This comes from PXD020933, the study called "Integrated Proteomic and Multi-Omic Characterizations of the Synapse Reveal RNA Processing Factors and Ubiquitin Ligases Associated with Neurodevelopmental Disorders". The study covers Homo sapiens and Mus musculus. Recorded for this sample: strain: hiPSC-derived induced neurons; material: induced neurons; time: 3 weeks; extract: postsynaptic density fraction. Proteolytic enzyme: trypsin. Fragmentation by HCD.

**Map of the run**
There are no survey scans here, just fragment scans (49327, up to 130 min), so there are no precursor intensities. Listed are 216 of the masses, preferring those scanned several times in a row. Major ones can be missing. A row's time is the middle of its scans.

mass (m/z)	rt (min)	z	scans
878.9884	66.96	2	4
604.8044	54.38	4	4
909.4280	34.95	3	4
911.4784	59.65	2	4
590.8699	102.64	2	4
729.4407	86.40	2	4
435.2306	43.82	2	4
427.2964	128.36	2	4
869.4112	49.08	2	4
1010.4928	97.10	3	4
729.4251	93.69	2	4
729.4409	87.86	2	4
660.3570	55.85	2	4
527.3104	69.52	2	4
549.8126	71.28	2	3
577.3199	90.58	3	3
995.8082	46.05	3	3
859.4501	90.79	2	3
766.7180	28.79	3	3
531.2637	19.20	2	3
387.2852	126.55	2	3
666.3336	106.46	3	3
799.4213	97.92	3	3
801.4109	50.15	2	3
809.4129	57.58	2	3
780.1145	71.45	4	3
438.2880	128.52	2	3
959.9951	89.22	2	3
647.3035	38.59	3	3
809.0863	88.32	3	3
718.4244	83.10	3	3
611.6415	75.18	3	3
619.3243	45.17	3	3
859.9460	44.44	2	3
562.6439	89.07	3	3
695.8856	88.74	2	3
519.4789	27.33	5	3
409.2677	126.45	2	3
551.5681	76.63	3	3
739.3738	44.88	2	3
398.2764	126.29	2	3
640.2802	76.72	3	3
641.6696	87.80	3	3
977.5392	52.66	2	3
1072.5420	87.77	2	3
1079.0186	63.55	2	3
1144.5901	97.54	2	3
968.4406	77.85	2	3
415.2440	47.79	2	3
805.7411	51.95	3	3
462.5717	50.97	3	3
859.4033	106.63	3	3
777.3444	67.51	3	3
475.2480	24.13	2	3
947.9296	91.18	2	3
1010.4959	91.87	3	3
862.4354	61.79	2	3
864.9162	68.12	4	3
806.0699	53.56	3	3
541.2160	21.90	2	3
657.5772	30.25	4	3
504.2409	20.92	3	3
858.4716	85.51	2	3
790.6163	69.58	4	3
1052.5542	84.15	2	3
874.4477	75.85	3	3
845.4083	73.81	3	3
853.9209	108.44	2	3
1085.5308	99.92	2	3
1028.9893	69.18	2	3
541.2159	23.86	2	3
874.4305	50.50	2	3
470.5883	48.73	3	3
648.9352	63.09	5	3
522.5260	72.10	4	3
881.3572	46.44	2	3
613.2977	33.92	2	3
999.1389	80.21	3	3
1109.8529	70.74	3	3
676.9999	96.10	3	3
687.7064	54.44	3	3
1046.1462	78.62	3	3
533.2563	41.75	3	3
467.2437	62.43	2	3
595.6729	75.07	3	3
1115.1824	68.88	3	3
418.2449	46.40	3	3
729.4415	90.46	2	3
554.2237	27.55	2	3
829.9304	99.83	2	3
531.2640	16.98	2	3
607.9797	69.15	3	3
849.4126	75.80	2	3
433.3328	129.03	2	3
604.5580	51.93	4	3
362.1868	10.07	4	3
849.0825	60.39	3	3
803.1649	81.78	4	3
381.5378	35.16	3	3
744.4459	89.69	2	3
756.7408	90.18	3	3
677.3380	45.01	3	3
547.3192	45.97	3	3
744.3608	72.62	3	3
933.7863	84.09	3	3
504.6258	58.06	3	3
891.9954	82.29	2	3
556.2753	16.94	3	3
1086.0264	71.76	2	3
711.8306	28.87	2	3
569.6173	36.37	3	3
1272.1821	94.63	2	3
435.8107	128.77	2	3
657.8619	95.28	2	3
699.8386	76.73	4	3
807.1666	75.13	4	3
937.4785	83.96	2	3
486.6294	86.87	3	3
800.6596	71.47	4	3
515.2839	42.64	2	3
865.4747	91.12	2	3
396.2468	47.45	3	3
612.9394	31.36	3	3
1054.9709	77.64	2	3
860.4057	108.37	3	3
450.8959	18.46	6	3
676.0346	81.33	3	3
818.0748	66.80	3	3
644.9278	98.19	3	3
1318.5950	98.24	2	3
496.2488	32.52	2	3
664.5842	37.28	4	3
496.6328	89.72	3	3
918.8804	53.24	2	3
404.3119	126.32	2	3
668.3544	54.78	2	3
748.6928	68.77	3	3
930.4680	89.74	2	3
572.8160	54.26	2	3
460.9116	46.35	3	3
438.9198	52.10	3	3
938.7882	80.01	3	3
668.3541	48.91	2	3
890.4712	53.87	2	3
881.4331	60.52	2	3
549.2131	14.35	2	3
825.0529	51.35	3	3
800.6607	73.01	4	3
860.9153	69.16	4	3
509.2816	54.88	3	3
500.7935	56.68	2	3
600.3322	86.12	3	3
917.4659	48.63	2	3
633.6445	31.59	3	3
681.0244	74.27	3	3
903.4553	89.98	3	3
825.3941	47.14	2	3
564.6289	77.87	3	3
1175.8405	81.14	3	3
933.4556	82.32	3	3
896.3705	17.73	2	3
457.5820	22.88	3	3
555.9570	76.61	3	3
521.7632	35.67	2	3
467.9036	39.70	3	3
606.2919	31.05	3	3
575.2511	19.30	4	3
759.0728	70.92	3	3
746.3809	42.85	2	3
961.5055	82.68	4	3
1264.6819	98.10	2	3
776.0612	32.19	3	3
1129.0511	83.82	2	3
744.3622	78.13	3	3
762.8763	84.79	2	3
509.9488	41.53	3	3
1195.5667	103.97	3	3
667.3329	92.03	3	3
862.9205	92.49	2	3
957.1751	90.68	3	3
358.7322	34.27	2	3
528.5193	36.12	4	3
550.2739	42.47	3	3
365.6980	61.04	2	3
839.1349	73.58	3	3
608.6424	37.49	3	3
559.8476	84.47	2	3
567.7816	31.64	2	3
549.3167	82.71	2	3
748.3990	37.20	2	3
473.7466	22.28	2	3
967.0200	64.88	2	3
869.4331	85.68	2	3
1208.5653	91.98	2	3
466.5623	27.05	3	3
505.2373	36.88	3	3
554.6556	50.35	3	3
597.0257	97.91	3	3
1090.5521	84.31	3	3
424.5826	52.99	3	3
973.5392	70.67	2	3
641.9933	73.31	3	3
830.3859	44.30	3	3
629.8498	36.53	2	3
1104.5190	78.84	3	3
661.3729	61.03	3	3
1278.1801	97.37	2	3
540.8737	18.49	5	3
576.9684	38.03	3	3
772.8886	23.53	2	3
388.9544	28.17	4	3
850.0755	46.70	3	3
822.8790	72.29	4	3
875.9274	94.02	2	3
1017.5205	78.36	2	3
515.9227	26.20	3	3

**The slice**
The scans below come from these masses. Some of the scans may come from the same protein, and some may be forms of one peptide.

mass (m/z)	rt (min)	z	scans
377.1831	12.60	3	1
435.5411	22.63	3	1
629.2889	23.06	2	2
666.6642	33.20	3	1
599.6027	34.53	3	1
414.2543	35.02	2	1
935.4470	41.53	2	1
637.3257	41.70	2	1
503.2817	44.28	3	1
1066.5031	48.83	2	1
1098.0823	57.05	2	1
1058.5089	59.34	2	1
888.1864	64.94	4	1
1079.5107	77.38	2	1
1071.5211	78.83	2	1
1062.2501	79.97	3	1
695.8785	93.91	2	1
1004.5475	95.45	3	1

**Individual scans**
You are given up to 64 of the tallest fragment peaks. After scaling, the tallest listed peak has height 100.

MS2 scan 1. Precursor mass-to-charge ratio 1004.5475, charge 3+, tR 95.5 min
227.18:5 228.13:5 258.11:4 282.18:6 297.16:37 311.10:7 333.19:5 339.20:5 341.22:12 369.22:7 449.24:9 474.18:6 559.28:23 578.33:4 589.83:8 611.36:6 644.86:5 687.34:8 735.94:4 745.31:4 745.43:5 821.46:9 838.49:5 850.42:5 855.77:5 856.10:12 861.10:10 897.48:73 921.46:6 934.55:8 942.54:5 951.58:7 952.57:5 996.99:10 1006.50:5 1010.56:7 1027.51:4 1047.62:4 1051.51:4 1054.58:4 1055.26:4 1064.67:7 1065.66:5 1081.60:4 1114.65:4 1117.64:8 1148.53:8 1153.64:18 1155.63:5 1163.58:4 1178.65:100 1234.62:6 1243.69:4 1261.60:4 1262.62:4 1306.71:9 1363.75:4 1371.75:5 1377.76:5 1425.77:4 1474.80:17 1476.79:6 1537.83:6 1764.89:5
Peak annotations: 333.19 = y3+ +GTR | 559.28 = y5+ +PE | 687.34 = y6+ +Q | 897.48 = y8+ +PI | 449.24 = y8++ | 1010.56 = y9+ +L | 1081.60 = y10+ +A | 1178.65 = y11+ +P | 589.83 = y11++ | 1306.71 = y12+ +Q | 1377.76 = y13+ +A | 1474.80 = y14+ +P | 227.18 = b2+ +II | 341.22 = b3+ +N | 838.49 = b8+ | 951.58 = b9+ +L | 1537.83 = b14+ | 644.86 = y12-H2O++ | 821.46 = b8-NH3+ | 934.55 = b9-NH3+ | 1047.62 = b10-NH3+ | 228.13 = int. IN | 258.11 = int. EQ | 282.18 = int. PAL | 297.16 = int. QPA | 339.20 = int. PIQ | 474.18 = int. SEEQ | 578.33 = int. PAQPAL
Plausible peptides:
- IINLGPVMLISEEQPAQPALPIQPEGTR	confident

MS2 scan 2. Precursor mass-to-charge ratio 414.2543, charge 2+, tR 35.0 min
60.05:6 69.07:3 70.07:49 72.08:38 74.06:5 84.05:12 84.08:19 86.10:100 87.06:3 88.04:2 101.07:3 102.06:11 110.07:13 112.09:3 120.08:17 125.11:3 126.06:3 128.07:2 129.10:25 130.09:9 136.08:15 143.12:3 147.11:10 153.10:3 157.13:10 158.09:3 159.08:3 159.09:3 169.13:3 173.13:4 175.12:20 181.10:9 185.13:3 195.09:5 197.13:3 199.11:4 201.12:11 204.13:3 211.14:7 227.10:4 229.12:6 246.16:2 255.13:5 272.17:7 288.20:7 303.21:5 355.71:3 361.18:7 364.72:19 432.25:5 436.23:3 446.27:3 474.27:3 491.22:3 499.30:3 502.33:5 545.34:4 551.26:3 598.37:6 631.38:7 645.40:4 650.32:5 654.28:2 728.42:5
Peak annotations: 175.12 = y1+ +R | 288.20 = y2+ +L | 502.33 = y4+ +TL | 631.38 = y5+ +E | 728.42 = y6+ +P | 364.72 = y6++ | 197.13 = b2+ +VP | 158.09 = y1-NH3+ | 355.71 = y6-H2O++ | 169.13 = a2+ | 199.11 = int. PE-CO | 227.10 = int. PE | 70.07 = immonium P | 72.08 = immonium V | 74.06 = immonium T | 84.05 = immonium E-H2O | 86.10 = immonium L/I | 102.06 = immonium E | 112.09 = immonium R-NH3
Plausible peptides:
- VPETLLR	tentative
- VPEVQKK	doubtful
More than one sequence is compatible with the scan.

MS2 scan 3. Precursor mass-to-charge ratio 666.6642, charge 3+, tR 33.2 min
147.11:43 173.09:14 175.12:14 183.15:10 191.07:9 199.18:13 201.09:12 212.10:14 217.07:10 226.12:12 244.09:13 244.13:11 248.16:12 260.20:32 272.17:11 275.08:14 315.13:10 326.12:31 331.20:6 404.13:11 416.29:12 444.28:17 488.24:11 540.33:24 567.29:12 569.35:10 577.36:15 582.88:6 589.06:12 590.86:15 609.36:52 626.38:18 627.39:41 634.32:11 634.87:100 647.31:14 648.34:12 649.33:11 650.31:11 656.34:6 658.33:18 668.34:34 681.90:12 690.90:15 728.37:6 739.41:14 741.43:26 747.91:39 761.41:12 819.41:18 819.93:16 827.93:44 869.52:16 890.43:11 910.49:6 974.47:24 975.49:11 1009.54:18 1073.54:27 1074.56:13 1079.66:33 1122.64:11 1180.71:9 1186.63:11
Peak annotations: 147.11 = y1+ +K | 627.39 = y6+ | 741.43 = y7+ +N | 869.52 = y8+ +K | 1079.66 = y10+ +PI | 540.33 = y10++ | 1180.71 = y11+ +T | 590.86 = y11++ | 626.38 = y12++ +A | 690.90 = y13++ +E | 747.91 = y14++ +N | 827.93 = y15++ +C(cam) | 681.90 = y13-H2O++ | 739.41 = y14-NH3++ | 819.41 = y15-NH3++ | 326.12 = b3-H2O+ | 217.07 = a2+ | 315.13 = int. NEA | 404.13 = int. C(cam)NE
Plausible peptides:
- C(pyrocam)TVC(cam)NEATPIKNPPTGKK	leaning

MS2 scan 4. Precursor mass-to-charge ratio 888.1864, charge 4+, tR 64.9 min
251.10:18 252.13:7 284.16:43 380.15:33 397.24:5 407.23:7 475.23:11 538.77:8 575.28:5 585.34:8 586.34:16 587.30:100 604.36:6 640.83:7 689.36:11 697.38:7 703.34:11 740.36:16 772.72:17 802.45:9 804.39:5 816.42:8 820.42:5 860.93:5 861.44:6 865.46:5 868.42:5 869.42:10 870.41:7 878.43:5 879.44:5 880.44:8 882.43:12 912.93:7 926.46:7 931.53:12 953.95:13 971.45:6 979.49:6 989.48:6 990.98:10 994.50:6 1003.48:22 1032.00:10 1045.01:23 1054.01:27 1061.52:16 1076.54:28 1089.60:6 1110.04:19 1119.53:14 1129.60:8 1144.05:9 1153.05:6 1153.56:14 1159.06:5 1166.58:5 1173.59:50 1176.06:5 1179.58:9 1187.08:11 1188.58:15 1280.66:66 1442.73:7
Peak annotations: none
Plausible peptides: none found

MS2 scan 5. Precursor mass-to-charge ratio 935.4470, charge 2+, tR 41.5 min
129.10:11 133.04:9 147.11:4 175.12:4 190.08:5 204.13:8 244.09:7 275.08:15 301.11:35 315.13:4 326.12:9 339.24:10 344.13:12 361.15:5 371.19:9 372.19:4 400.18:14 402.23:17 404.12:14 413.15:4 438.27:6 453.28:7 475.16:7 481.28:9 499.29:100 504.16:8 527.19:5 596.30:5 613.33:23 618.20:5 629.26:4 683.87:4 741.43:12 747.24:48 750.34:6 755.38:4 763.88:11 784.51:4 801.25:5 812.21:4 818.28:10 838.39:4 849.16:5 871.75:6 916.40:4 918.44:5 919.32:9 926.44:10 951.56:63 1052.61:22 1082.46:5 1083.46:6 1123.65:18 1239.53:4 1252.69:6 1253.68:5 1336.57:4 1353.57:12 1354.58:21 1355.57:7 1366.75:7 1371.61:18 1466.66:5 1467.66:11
Peak annotations: 147.11 = y1+ +K | 204.13 = y2+ +G | 402.23 = y4+ +PT | 499.29 = y5+ +P | 613.33 = y6+ +N | 741.43 = y7+ +K | 951.56 = y9+ +PI | 1052.61 = y10+ +T | 1123.65 = y11+ +A | 1252.69 = y12+ +E | 1366.75 = y13+ +N | 683.87 = y13++ | 763.88 = y14++ +C(cam) | 344.13 = b3+ +C(pyrocam)TV | 504.16 = b4+ +C(cam) | 618.20 = b5+ +N | 747.24 = b6+ +E | 818.28 = b7+ +A | 919.32 = b8+ +T | 1371.61 = b12+ | 129.10 = y1-H2O+ | 481.28 = y5-H2O+ | 596.30 = y6-NH3+ | 755.38 = y14-NH3++ | 326.12 = b3-H2O+ | 801.25 = b7-NH3+ | 1239.53 = b11-H2O+ | 1354.58 = b12-NH3+ | 926.44 = prec-H2O++ | 244.09 = int. NE | 275.08 = int. C(cam)N | 315.13 = int. NEA | 339.24 = int. PIK | 361.15 = int. TVC(cam) | 404.12 = int. C(cam)NE | 453.28 = int. PIKN | 475.16 = int. C(cam)NEA | 133.04 = immonium C(cam)
Plausible peptides:
- C(pyrocam)TVC(cam)NEATPIKNPPTGK	leaning

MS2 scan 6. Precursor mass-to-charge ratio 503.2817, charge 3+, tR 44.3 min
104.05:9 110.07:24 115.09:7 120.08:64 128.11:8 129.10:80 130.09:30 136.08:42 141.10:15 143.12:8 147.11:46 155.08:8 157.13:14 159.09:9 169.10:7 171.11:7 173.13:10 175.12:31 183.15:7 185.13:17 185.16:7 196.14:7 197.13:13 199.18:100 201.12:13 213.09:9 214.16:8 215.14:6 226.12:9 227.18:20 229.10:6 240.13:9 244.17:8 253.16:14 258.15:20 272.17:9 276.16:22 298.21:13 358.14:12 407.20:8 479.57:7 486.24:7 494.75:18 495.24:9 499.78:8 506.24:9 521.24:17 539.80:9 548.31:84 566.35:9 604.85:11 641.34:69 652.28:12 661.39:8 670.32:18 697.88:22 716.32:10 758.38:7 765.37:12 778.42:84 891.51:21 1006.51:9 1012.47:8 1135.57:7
Peak annotations: 147.11 = y1+ +K | 276.16 = y2+ +E | 407.20 = y3+ +M | 716.32 = y6+ +PDP | 641.34 = y11++ | 697.88 = y12++ +I | 227.18 = b2+ +LI | 129.10 = y1-H2O+ | 130.09 = y1-NH3+ | 258.15 = y2-H2O+ | 486.24 = y4-H2O+ | 199.18 = a2+ | 358.14 = int. PME | 104.05 = immonium M
Plausible peptides:
- LILRPQAPDPMEK	confident

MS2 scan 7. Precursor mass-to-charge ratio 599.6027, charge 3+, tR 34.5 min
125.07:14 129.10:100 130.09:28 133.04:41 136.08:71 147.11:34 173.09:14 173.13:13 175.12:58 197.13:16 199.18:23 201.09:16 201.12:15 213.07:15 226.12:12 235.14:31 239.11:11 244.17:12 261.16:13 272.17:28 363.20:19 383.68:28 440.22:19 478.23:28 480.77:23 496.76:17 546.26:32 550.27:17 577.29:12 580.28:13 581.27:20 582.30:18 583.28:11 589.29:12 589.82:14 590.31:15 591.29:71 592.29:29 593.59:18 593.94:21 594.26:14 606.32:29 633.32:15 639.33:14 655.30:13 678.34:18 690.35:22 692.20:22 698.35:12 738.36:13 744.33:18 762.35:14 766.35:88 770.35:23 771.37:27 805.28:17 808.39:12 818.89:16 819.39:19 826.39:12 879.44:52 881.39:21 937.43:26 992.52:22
Peak annotations: 175.12 = y1+ +R | 363.20 = y3+ +TS | 478.23 = y4+ +D | 606.32 = y5+ +K | 766.35 = y6+ +C(cam) | 383.68 = y6++ | 879.44 = y7+ +I | 440.22 = y7++ | 992.52 = y8+ +L | 496.76 = y8++ | 633.32 = y10++ +C(cam)L | 690.35 = y11++ +N | 818.89 = y13++ +PC(cam) | 546.26 = y13+++ | 692.20 = b5+ | 805.28 = b6+ +L | 589.29 = y5-NH3+ | 133.04 = a1+ | 593.59 = prec-H2O+++ | 819.39 = y13++ M+1
Plausible peptides:
- C(cam)PC(cam)NC(cam)LLIC(cam)KDTSR	confident

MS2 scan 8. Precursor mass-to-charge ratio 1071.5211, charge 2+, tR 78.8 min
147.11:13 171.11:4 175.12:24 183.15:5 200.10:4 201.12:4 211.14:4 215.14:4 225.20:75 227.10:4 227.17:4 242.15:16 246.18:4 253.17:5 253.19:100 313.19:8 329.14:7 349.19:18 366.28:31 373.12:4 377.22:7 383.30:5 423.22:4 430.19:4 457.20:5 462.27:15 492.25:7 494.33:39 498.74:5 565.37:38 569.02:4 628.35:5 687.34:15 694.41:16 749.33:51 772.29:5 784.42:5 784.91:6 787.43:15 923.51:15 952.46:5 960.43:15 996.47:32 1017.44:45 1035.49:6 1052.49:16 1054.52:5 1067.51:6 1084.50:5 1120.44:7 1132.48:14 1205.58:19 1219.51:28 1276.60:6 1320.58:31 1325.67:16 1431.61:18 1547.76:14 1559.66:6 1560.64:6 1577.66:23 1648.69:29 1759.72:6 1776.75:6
Peak annotations: 147.11 = y1+ +K | 246.18 = y2+ +V | 377.22 = y3+ +M | 492.25 = y4+ +D | 749.33 = y6+ +PC(cam) | 960.43 = y8+ +PN | 1017.44 = y9+ +G | 1132.48 = y10+ +D | 1219.51 = y11+ +S | 1577.66 = y14+ +EQT | 1648.69 = y15+ +A | 1776.75 = y16+ +Q | 253.19 = b2+ +(+26)-LL | 366.28 = b3+ +I | 494.33 = b4+ +Q | 565.37 = b5+ +A | 694.41 = b6+ +E | 923.51 = b8+ +QT | 1559.66 = y14-H2O+ | 1560.64 = y14-NH3+ | 1759.72 = y16-NH3+ | 225.20 = a2+ | 200.10 = int. QA | 227.17 = int. LI | 242.15 = int. IQ | 313.19 = int. IQA | 329.14 = int. QAE | 373.12 = int. PC(cam)D | 430.19 = int. AEQT | 457.20 = int. QAEQ
Plausible peptides:
- (+26)-LLIQAEQTSDGPNPC(cam)DMVK	fairly confident

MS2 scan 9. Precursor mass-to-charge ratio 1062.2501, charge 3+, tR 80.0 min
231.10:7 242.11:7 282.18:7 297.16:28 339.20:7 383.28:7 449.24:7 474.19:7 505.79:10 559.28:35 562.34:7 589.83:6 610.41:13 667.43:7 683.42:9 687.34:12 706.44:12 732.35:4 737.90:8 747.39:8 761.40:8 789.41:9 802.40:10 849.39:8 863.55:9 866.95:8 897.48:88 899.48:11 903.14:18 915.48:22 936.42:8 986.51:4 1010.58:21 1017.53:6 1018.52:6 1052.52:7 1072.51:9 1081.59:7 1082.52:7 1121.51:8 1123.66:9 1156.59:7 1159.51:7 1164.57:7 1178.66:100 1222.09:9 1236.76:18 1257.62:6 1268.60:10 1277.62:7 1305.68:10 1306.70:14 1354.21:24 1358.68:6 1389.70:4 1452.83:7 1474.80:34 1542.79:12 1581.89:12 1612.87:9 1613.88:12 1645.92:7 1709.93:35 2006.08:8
Peak annotations: 559.28 = y5+ | 687.34 = y6+ +Q | 897.48 = y8+ +PI | 449.24 = y8++ | 1081.59 = y10+ +AL | 1178.66 = y11+ +P | 589.83 = y11++ | 1306.70 = y12+ +Q | 1474.80 = y14+ +PA | 737.90 = y14++ | 383.28 = b3+ +RII | 610.41 = b5+ +NL | 667.43 = b6+ +G | 863.55 = b8+ +PV | 1010.58 = b9+ +M(ox) | 505.79 = b9++ | 1123.66 = b10+ +L | 562.34 = b10++ | 1236.76 = b11+ +I | 1452.83 = b13+ +SE | 1581.89 = b14+ +E | 1709.93 = b15+ +Q | 2006.08 = b18+ +PAQ | 282.18 = int. PAL | 297.16 = int. QPA | 339.20 = int. PIQ
Plausible peptides:
- RIINLGPVM(ox)LISEEQPAQPALPIQPEGTR isolated at M+1	confident

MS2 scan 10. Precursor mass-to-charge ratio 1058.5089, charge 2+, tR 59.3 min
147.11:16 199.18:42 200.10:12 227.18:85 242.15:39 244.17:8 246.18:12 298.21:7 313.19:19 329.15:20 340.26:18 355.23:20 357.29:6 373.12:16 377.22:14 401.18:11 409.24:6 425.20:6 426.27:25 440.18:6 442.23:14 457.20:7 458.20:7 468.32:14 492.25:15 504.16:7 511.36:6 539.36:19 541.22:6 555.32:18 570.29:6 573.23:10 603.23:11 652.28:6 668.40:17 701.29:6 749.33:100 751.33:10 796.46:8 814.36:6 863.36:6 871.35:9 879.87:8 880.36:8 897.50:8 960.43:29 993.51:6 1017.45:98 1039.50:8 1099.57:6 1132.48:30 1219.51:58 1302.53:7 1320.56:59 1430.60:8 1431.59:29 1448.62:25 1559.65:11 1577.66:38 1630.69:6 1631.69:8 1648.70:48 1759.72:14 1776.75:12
Relative to scan 8, the neutral mass is about 26.02 Da lighter. Shared peaks include scan 8's y6+, y8+, y9+, y10+, y11+, y14+, y15+ and y16+. Shifted by that mass: scan 8's b3+ to 340.26, b4+ to 468.32, b5+ to 539.36, b6+ to 668.40, b8+ to 897.50.
Peak annotations: 147.11 = y1+ +K | 246.18 = y2+ +V | 377.22 = y3+ +M | 492.25 = y4+ +D | 652.28 = y5+ +C(cam) | 749.33 = y6+ +P | 960.43 = y8+ +PN | 1017.45 = y9+ +G | 1132.48 = y10+ +D | 1219.51 = y11+ +S | 1320.56 = y12+ +T | 1448.62 = y13+ +Q | 1577.66 = y14+ +E | 1648.70 = y15+ +A | 1776.75 = y16+ +Q | 227.18 = b2+ +LL | 340.26 = b3+ +I | 468.32 = b4+ +Q | 539.36 = b5+ +A | 668.40 = b6+ +E | 796.46 = b7+ +Q | 897.50 = b8+ +T | 1099.57 = b10+ +SD | 1430.60 = y13-H2O+ | 1431.59 = y13-NH3+ | 1559.65 = y14-H2O+ | 1630.69 = y15-H2O+ | 1759.72 = y16-NH3+ | 879.87 = y16-H2O++ | 199.18 = a2+ | 511.36 = a5+ | 200.10 = int. QA | 242.15 = int. IQ | 313.19 = int. IQA | 329.15 = int. QAE | 355.23 = int. LIQ | 373.12 = int. PC(cam)D | 426.27 = int. LIQA | 442.23 = int. IQAE | 457.20 = int. QAEQ | 504.16 = int. PC(cam)DM | 603.23 = int. PC(cam)DMV | 1631.69 = y15-H2O+ M+1
Plausible peptides:
- LLIQAEQTSDGPNPC(cam)DMVK	confident

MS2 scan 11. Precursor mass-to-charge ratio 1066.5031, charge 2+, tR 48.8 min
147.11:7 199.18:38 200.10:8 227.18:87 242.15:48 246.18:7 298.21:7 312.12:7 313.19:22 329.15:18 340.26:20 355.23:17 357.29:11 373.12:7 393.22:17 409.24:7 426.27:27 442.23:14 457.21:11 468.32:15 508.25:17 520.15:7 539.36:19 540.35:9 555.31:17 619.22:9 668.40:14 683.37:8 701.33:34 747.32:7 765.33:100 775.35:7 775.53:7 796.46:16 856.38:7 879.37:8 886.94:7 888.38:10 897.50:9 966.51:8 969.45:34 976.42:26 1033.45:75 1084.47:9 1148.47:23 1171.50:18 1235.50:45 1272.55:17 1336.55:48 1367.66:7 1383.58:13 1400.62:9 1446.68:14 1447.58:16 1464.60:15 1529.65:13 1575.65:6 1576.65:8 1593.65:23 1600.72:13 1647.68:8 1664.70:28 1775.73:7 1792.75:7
Relative to scan 10, this peptide measures about 15.99 Da heavier. The peaks in common include that scan's b3+, b4+, b5+, b6+, b7+, b8+, y1+ and y2+. Shifted by that mass: scan 10's y3+ to 393.22, y4+ to 508.25, y6+ to 765.33, y8+ to 976.42, y9+ to 1033.45.
Peak annotations: 147.11 = y1+ +K | 246.18 = y2+ +V | 393.22 = y3+ +M(ox) | 508.25 = y4+ +D | 765.33 = y6+ +PC(cam) | 879.37 = y7+ +N | 976.42 = y8+ +P | 1033.45 = y9+ +G | 1148.47 = y10+ +D | 1235.50 = y11+ +S | 1336.55 = y12+ +T | 1593.65 = y14+ +EQ | 1664.70 = y15+ +A | 1792.75 = y16+ +Q | 227.18 = b2+ +LL | 340.26 = b3+ +I | 468.32 = b4+ +Q | 539.36 = b5+ +A | 668.40 = b6+ +E | 796.46 = b7+ +Q | 897.50 = b8+ +T | 701.33 = y6-CH4SO+ | 747.32 = y6-H2O+ | 969.45 = y9-CH4SO+ | 1084.47 = y10-CH4SO+ | 1171.50 = y11-CH4SO+ | 1272.55 = y12-CH4SO+ | 1400.62 = y13-CH4SO+ | 1447.58 = y13-NH3+ | 1529.65 = y14-CH4SO+ | 1575.65 = y14-H2O+ | 1775.73 = y16-NH3+ | 199.18 = a2+ | 200.10 = int. QA | 242.15 = int. IQ | 313.19 = int. IQA | 329.15 = int. QAE | 355.23 = int. LIQ | 373.12 = int. PC(cam)D | 426.27 = int. LIQA | 442.23 = int. IQAE | 457.21 = int. QAEQ | 520.15 = int. PC(cam)DM(ox) | 619.22 = int. PC(cam)DM(ox)V | 1576.65 = y14-H2O+ M+1
Plausible peptides:
- LLIQAEQTSDGPNPC(cam)DM(ox)VK	confident

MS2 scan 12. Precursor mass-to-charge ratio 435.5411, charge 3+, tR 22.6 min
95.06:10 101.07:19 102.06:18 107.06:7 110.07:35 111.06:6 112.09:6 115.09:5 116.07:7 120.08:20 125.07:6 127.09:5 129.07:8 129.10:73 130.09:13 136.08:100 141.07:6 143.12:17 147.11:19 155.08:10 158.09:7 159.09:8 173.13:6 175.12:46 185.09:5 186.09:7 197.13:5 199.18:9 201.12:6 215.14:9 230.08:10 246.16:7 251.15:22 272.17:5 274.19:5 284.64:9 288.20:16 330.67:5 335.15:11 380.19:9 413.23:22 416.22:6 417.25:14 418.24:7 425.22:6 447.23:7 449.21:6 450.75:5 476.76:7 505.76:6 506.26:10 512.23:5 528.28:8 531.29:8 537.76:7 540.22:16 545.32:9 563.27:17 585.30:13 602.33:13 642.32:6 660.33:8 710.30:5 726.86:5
Peak annotations: 175.12 = y1+ +R | 288.20 = y2+ +I | 602.33 = y5+ +GQE | 251.15 = b2+ +LH | 380.19 = b3+ +E | 540.22 = b4+ +C(cam) | 158.09 = y1-NH3+ | 528.28 = y4-NH3+ | 585.30 = y5-NH3+ | 512.23 = a4+ | 101.07 = immonium Q | 102.06 = immonium E | 110.07 = immonium H | 112.09 = immonium R-NH3 | 136.08 = immonium Y
Plausible peptides:
- LHEC(cam)YGQEIR	confident

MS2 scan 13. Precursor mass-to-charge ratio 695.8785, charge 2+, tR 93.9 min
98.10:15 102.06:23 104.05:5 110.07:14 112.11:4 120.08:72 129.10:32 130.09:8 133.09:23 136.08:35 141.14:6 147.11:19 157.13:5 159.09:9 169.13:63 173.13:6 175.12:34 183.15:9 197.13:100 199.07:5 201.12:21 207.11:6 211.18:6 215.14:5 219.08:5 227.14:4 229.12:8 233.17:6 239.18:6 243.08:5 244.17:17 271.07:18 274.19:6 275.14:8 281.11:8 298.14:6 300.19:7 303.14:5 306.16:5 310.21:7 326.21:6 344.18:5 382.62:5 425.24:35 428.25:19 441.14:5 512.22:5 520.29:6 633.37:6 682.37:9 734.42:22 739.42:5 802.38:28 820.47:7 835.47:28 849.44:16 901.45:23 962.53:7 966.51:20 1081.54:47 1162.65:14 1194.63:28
Peak annotations: 175.12 = y1+ +R | 306.16 = y2+ +M | 520.29 = y4+ +TI | 633.37 = y5+ +L | 734.42 = y6+ +T | 835.47 = y7+ +T | 966.51 = y8+ +M | 1081.54 = y9+ +D | 1194.63 = y10+ +L | 197.13 = b2+ +(+26)-VA | 310.21 = b3+ +L | 425.24 = b4+ +D | 98.10 = a1+ | 169.13 = a2+ | 201.12 = int. LD-CO | 215.14 = int. TL | 229.12 = int. LD | 104.05 = immonium M
Plausible peptides:
- (+26)-VALDMTTLTIMR	fairly confident

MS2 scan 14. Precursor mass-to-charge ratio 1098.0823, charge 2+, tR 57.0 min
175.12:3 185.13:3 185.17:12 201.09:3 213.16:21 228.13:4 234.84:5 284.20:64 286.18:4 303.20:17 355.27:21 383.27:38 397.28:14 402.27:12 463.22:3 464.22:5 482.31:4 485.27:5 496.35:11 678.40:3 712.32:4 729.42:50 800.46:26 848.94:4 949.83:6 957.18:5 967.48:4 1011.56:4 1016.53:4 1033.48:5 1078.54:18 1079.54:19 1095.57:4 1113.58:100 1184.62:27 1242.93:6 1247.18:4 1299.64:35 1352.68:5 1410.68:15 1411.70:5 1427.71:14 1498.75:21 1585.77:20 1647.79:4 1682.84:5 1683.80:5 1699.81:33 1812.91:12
Peak annotations: 303.20 = y3+ +GVK | 402.27 = y4+ +V | 729.42 = y7+ +PTE | 800.46 = y8+ +A | 1016.53 = y10+ +SE | 1113.58 = y11+ +P | 1184.62 = y12+ +A | 1299.64 = y13+ +D | 1427.71 = y14+ +Q | 1498.75 = y15+ +A | 1585.77 = y16+ +S | 1699.81 = y17+ +N | 1812.91 = y18+ +I | 213.16 = b2+ +LV | 284.20 = b3+ +A | 383.27 = b4+ +V | 496.35 = b5+ +I | 1011.56 = b10+ | 286.18 = y3-NH3+ | 1095.57 = y11-H2O+ | 1410.68 = y14-NH3+ | 185.17 = a2+ | 355.27 = a4+ | 201.09 = int. EA | 228.13 = int. IN
Plausible peptides:
- LVAVINSAQDAPSEAPTEVGVK	confident

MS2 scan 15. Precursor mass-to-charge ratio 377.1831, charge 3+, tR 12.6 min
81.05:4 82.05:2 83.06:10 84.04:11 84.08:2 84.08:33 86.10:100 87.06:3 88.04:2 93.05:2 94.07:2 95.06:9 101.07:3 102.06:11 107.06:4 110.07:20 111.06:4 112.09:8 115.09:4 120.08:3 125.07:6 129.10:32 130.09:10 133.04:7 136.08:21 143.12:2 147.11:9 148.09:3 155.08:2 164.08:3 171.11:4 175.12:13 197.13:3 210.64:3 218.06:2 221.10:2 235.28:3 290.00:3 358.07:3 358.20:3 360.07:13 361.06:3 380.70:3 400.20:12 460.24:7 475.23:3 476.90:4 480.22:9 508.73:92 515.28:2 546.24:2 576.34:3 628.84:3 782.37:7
Peak annotations: 175.12 = y1+ +R | 546.24 = y4+ +PNC(cam) | 400.20 = y6++ +PR | 480.22 = y7++ +C(cam) | 508.73 = y8++ +G | 171.11 = b2+ +IG | 782.37 = y6-NH3+ | 143.12 = a2+ | 218.06 = int. GC(cam) | 86.10 = immonium L/I | 87.06 = immonium N | 112.09 = immonium R-NH3 | 133.04 = immonium C(cam)
Plausible peptides:
- IGC(cam)PRPNC(cam)R	confident

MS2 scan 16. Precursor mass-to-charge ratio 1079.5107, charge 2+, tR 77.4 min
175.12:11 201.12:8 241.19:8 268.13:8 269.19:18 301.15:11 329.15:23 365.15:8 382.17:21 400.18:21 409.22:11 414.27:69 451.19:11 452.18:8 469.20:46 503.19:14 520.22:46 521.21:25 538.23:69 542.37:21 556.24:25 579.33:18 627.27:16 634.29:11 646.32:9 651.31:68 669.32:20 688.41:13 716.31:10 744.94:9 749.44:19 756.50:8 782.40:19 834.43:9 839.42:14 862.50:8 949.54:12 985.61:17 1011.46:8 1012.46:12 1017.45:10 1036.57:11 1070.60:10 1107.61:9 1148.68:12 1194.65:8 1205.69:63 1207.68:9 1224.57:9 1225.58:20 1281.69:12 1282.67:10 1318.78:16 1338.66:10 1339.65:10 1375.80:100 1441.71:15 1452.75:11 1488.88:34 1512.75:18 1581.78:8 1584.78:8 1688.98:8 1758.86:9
Peak annotations: 1017.45 = y9+ | 269.19 = b2+ +(ac)-LL | 241.19 = a2+
Plausible peptides:
- (ac)-LLIQAEQTSDGPNPC(cam)DMVK	doubtful

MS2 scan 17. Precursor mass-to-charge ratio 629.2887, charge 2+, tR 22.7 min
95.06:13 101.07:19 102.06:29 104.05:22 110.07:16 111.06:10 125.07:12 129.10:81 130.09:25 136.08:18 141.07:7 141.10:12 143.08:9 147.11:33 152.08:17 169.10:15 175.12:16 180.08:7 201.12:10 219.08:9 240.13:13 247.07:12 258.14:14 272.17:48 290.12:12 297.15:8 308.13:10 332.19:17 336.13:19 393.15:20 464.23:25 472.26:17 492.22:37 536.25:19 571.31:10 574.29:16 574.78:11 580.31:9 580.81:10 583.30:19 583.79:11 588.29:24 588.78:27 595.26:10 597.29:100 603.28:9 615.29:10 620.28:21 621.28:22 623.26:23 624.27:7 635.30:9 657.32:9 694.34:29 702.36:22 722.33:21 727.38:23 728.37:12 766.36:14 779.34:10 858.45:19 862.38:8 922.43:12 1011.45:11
Peak annotations: 147.11 = y1+ +K | 332.19 = y3+ +AN | 492.22 = y4+ +C(cam) | 722.33 = y6+ +MV | 129.10 = y1-H2O+ | 130.09 = y1-NH3+ | 620.28 = prec-NH3++ | 104.05 = immonium M
Plausible peptides:
- C(cam)VM(ox)KMVC(cam)ANK isolated at M+1	tentative

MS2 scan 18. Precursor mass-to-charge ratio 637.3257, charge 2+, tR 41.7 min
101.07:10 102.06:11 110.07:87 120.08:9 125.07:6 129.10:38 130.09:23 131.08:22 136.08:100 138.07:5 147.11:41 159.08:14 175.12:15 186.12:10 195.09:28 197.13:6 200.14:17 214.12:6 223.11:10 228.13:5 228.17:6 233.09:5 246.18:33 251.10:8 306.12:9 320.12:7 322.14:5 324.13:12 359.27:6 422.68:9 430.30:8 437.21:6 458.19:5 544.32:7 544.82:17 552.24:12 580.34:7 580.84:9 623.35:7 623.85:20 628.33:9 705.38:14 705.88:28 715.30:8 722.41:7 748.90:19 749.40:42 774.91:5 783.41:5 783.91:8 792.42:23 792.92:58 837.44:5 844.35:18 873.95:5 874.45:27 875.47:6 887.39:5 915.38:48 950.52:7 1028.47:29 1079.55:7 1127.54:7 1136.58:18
Peak annotations: 147.11 = y1+ +K | 246.18 = y2+ +V | 359.27 = y3+ +I | 430.30 = y4+ +A | 722.41 = y6+ +YE | 837.44 = y7+ +D | 950.52 = y8+ +I | 1079.55 = y9+ +E | 1136.58 = y10+ +G | 195.09 = b2+ +HG | 324.13 = b3+ +E | 437.21 = b4+ +I | 552.24 = b5+ +D | 715.30 = b6+ +Y | 844.35 = b7+ +E | 422.68 = b7++ | 915.38 = b8+ +A | 458.19 = b8++ | 1028.47 = b9+ +I | 1127.54 = b10+ +V | 129.10 = y1-H2O+ | 130.09 = y1-NH3+ | 228.17 = y2-H2O+ | 705.38 = y6-NH3+ | 306.12 = b3-H2O+ | 887.39 = a8+ | 628.33 = prec-H2O++ | 102.06 = immonium E | 110.07 = immonium H | 136.08 = immonium Y
Plausible peptides:
- HGEIDYEAIVK	confident

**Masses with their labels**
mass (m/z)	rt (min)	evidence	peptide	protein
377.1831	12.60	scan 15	IGC(cam)PRPNC(cam)R	PIP4P2
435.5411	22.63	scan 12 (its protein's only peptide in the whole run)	LHEC(cam)YGQEIR	PHETA1 (rests on one peptide)
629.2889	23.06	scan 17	C(cam)VM(ox)KMVC(cam)ANK isolated at M+1 (only a guess)	-
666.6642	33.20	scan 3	C(pyrocam)TVC(cam)NEATPIKNPPTGKK (uncertain)	PIP4P2, if the peptide is right
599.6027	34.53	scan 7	C(cam)PC(cam)NC(cam)LLIC(cam)KDTSR	PIP4P2
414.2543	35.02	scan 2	VPETLLR (uncertain)	REM2, if the peptide is right
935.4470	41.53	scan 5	C(pyrocam)TVC(cam)NEATPIKNPPTGK (uncertain)	PIP4P2, if the peptide is right
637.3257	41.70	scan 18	HGEIDYEAIVK	PSMC6
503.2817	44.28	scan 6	LILRPQAPDPMEK	ISLR2
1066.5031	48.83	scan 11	LLIQAEQTSDGPNPC(cam)DM(ox)VK	CACNA2D1
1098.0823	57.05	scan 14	LVAVINSAQDAPSEAPTEVGVK	CNTN1
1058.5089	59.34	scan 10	LLIQAEQTSDGPNPC(cam)DMVK	CACNA2D1
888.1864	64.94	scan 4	unknown	-
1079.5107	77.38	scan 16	(ac)-LLIQAEQTSDGPNPC(cam)DMVK (only a guess)	CACNA2D1, if the peptide is right
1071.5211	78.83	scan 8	(+26)-LLIQAEQTSDGPNPC(cam)DMVK	CACNA2D1
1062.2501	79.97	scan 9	RIINLGPVM(ox)LISEEQPAQPALPIQPEGTR isolated at M+1	PIP4P2
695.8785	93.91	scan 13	(+26)-VALDMTTLTIMR	PSMC6
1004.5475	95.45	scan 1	IINLGPVMLISEEQPAQPALPIQPEGTR	PIP4P2

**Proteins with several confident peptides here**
- Scans 1, 7, 9 and 15: 4 peptides of Type 2 phosphatidylinositol 4,5-bisphosphate 4-phosphatase (PIP4P2, Q8N4L2). These scans cover residues 99-112 and 114-151 of its 257 residues. Scans 3 and 5 may belong here too.
- Scans 13 and 18: 2 peptides of 26S proteasome regulatory subunit 10B (PSMC6, P62333). These scans cover residues 98-109 and 323-333 of its 389 residues.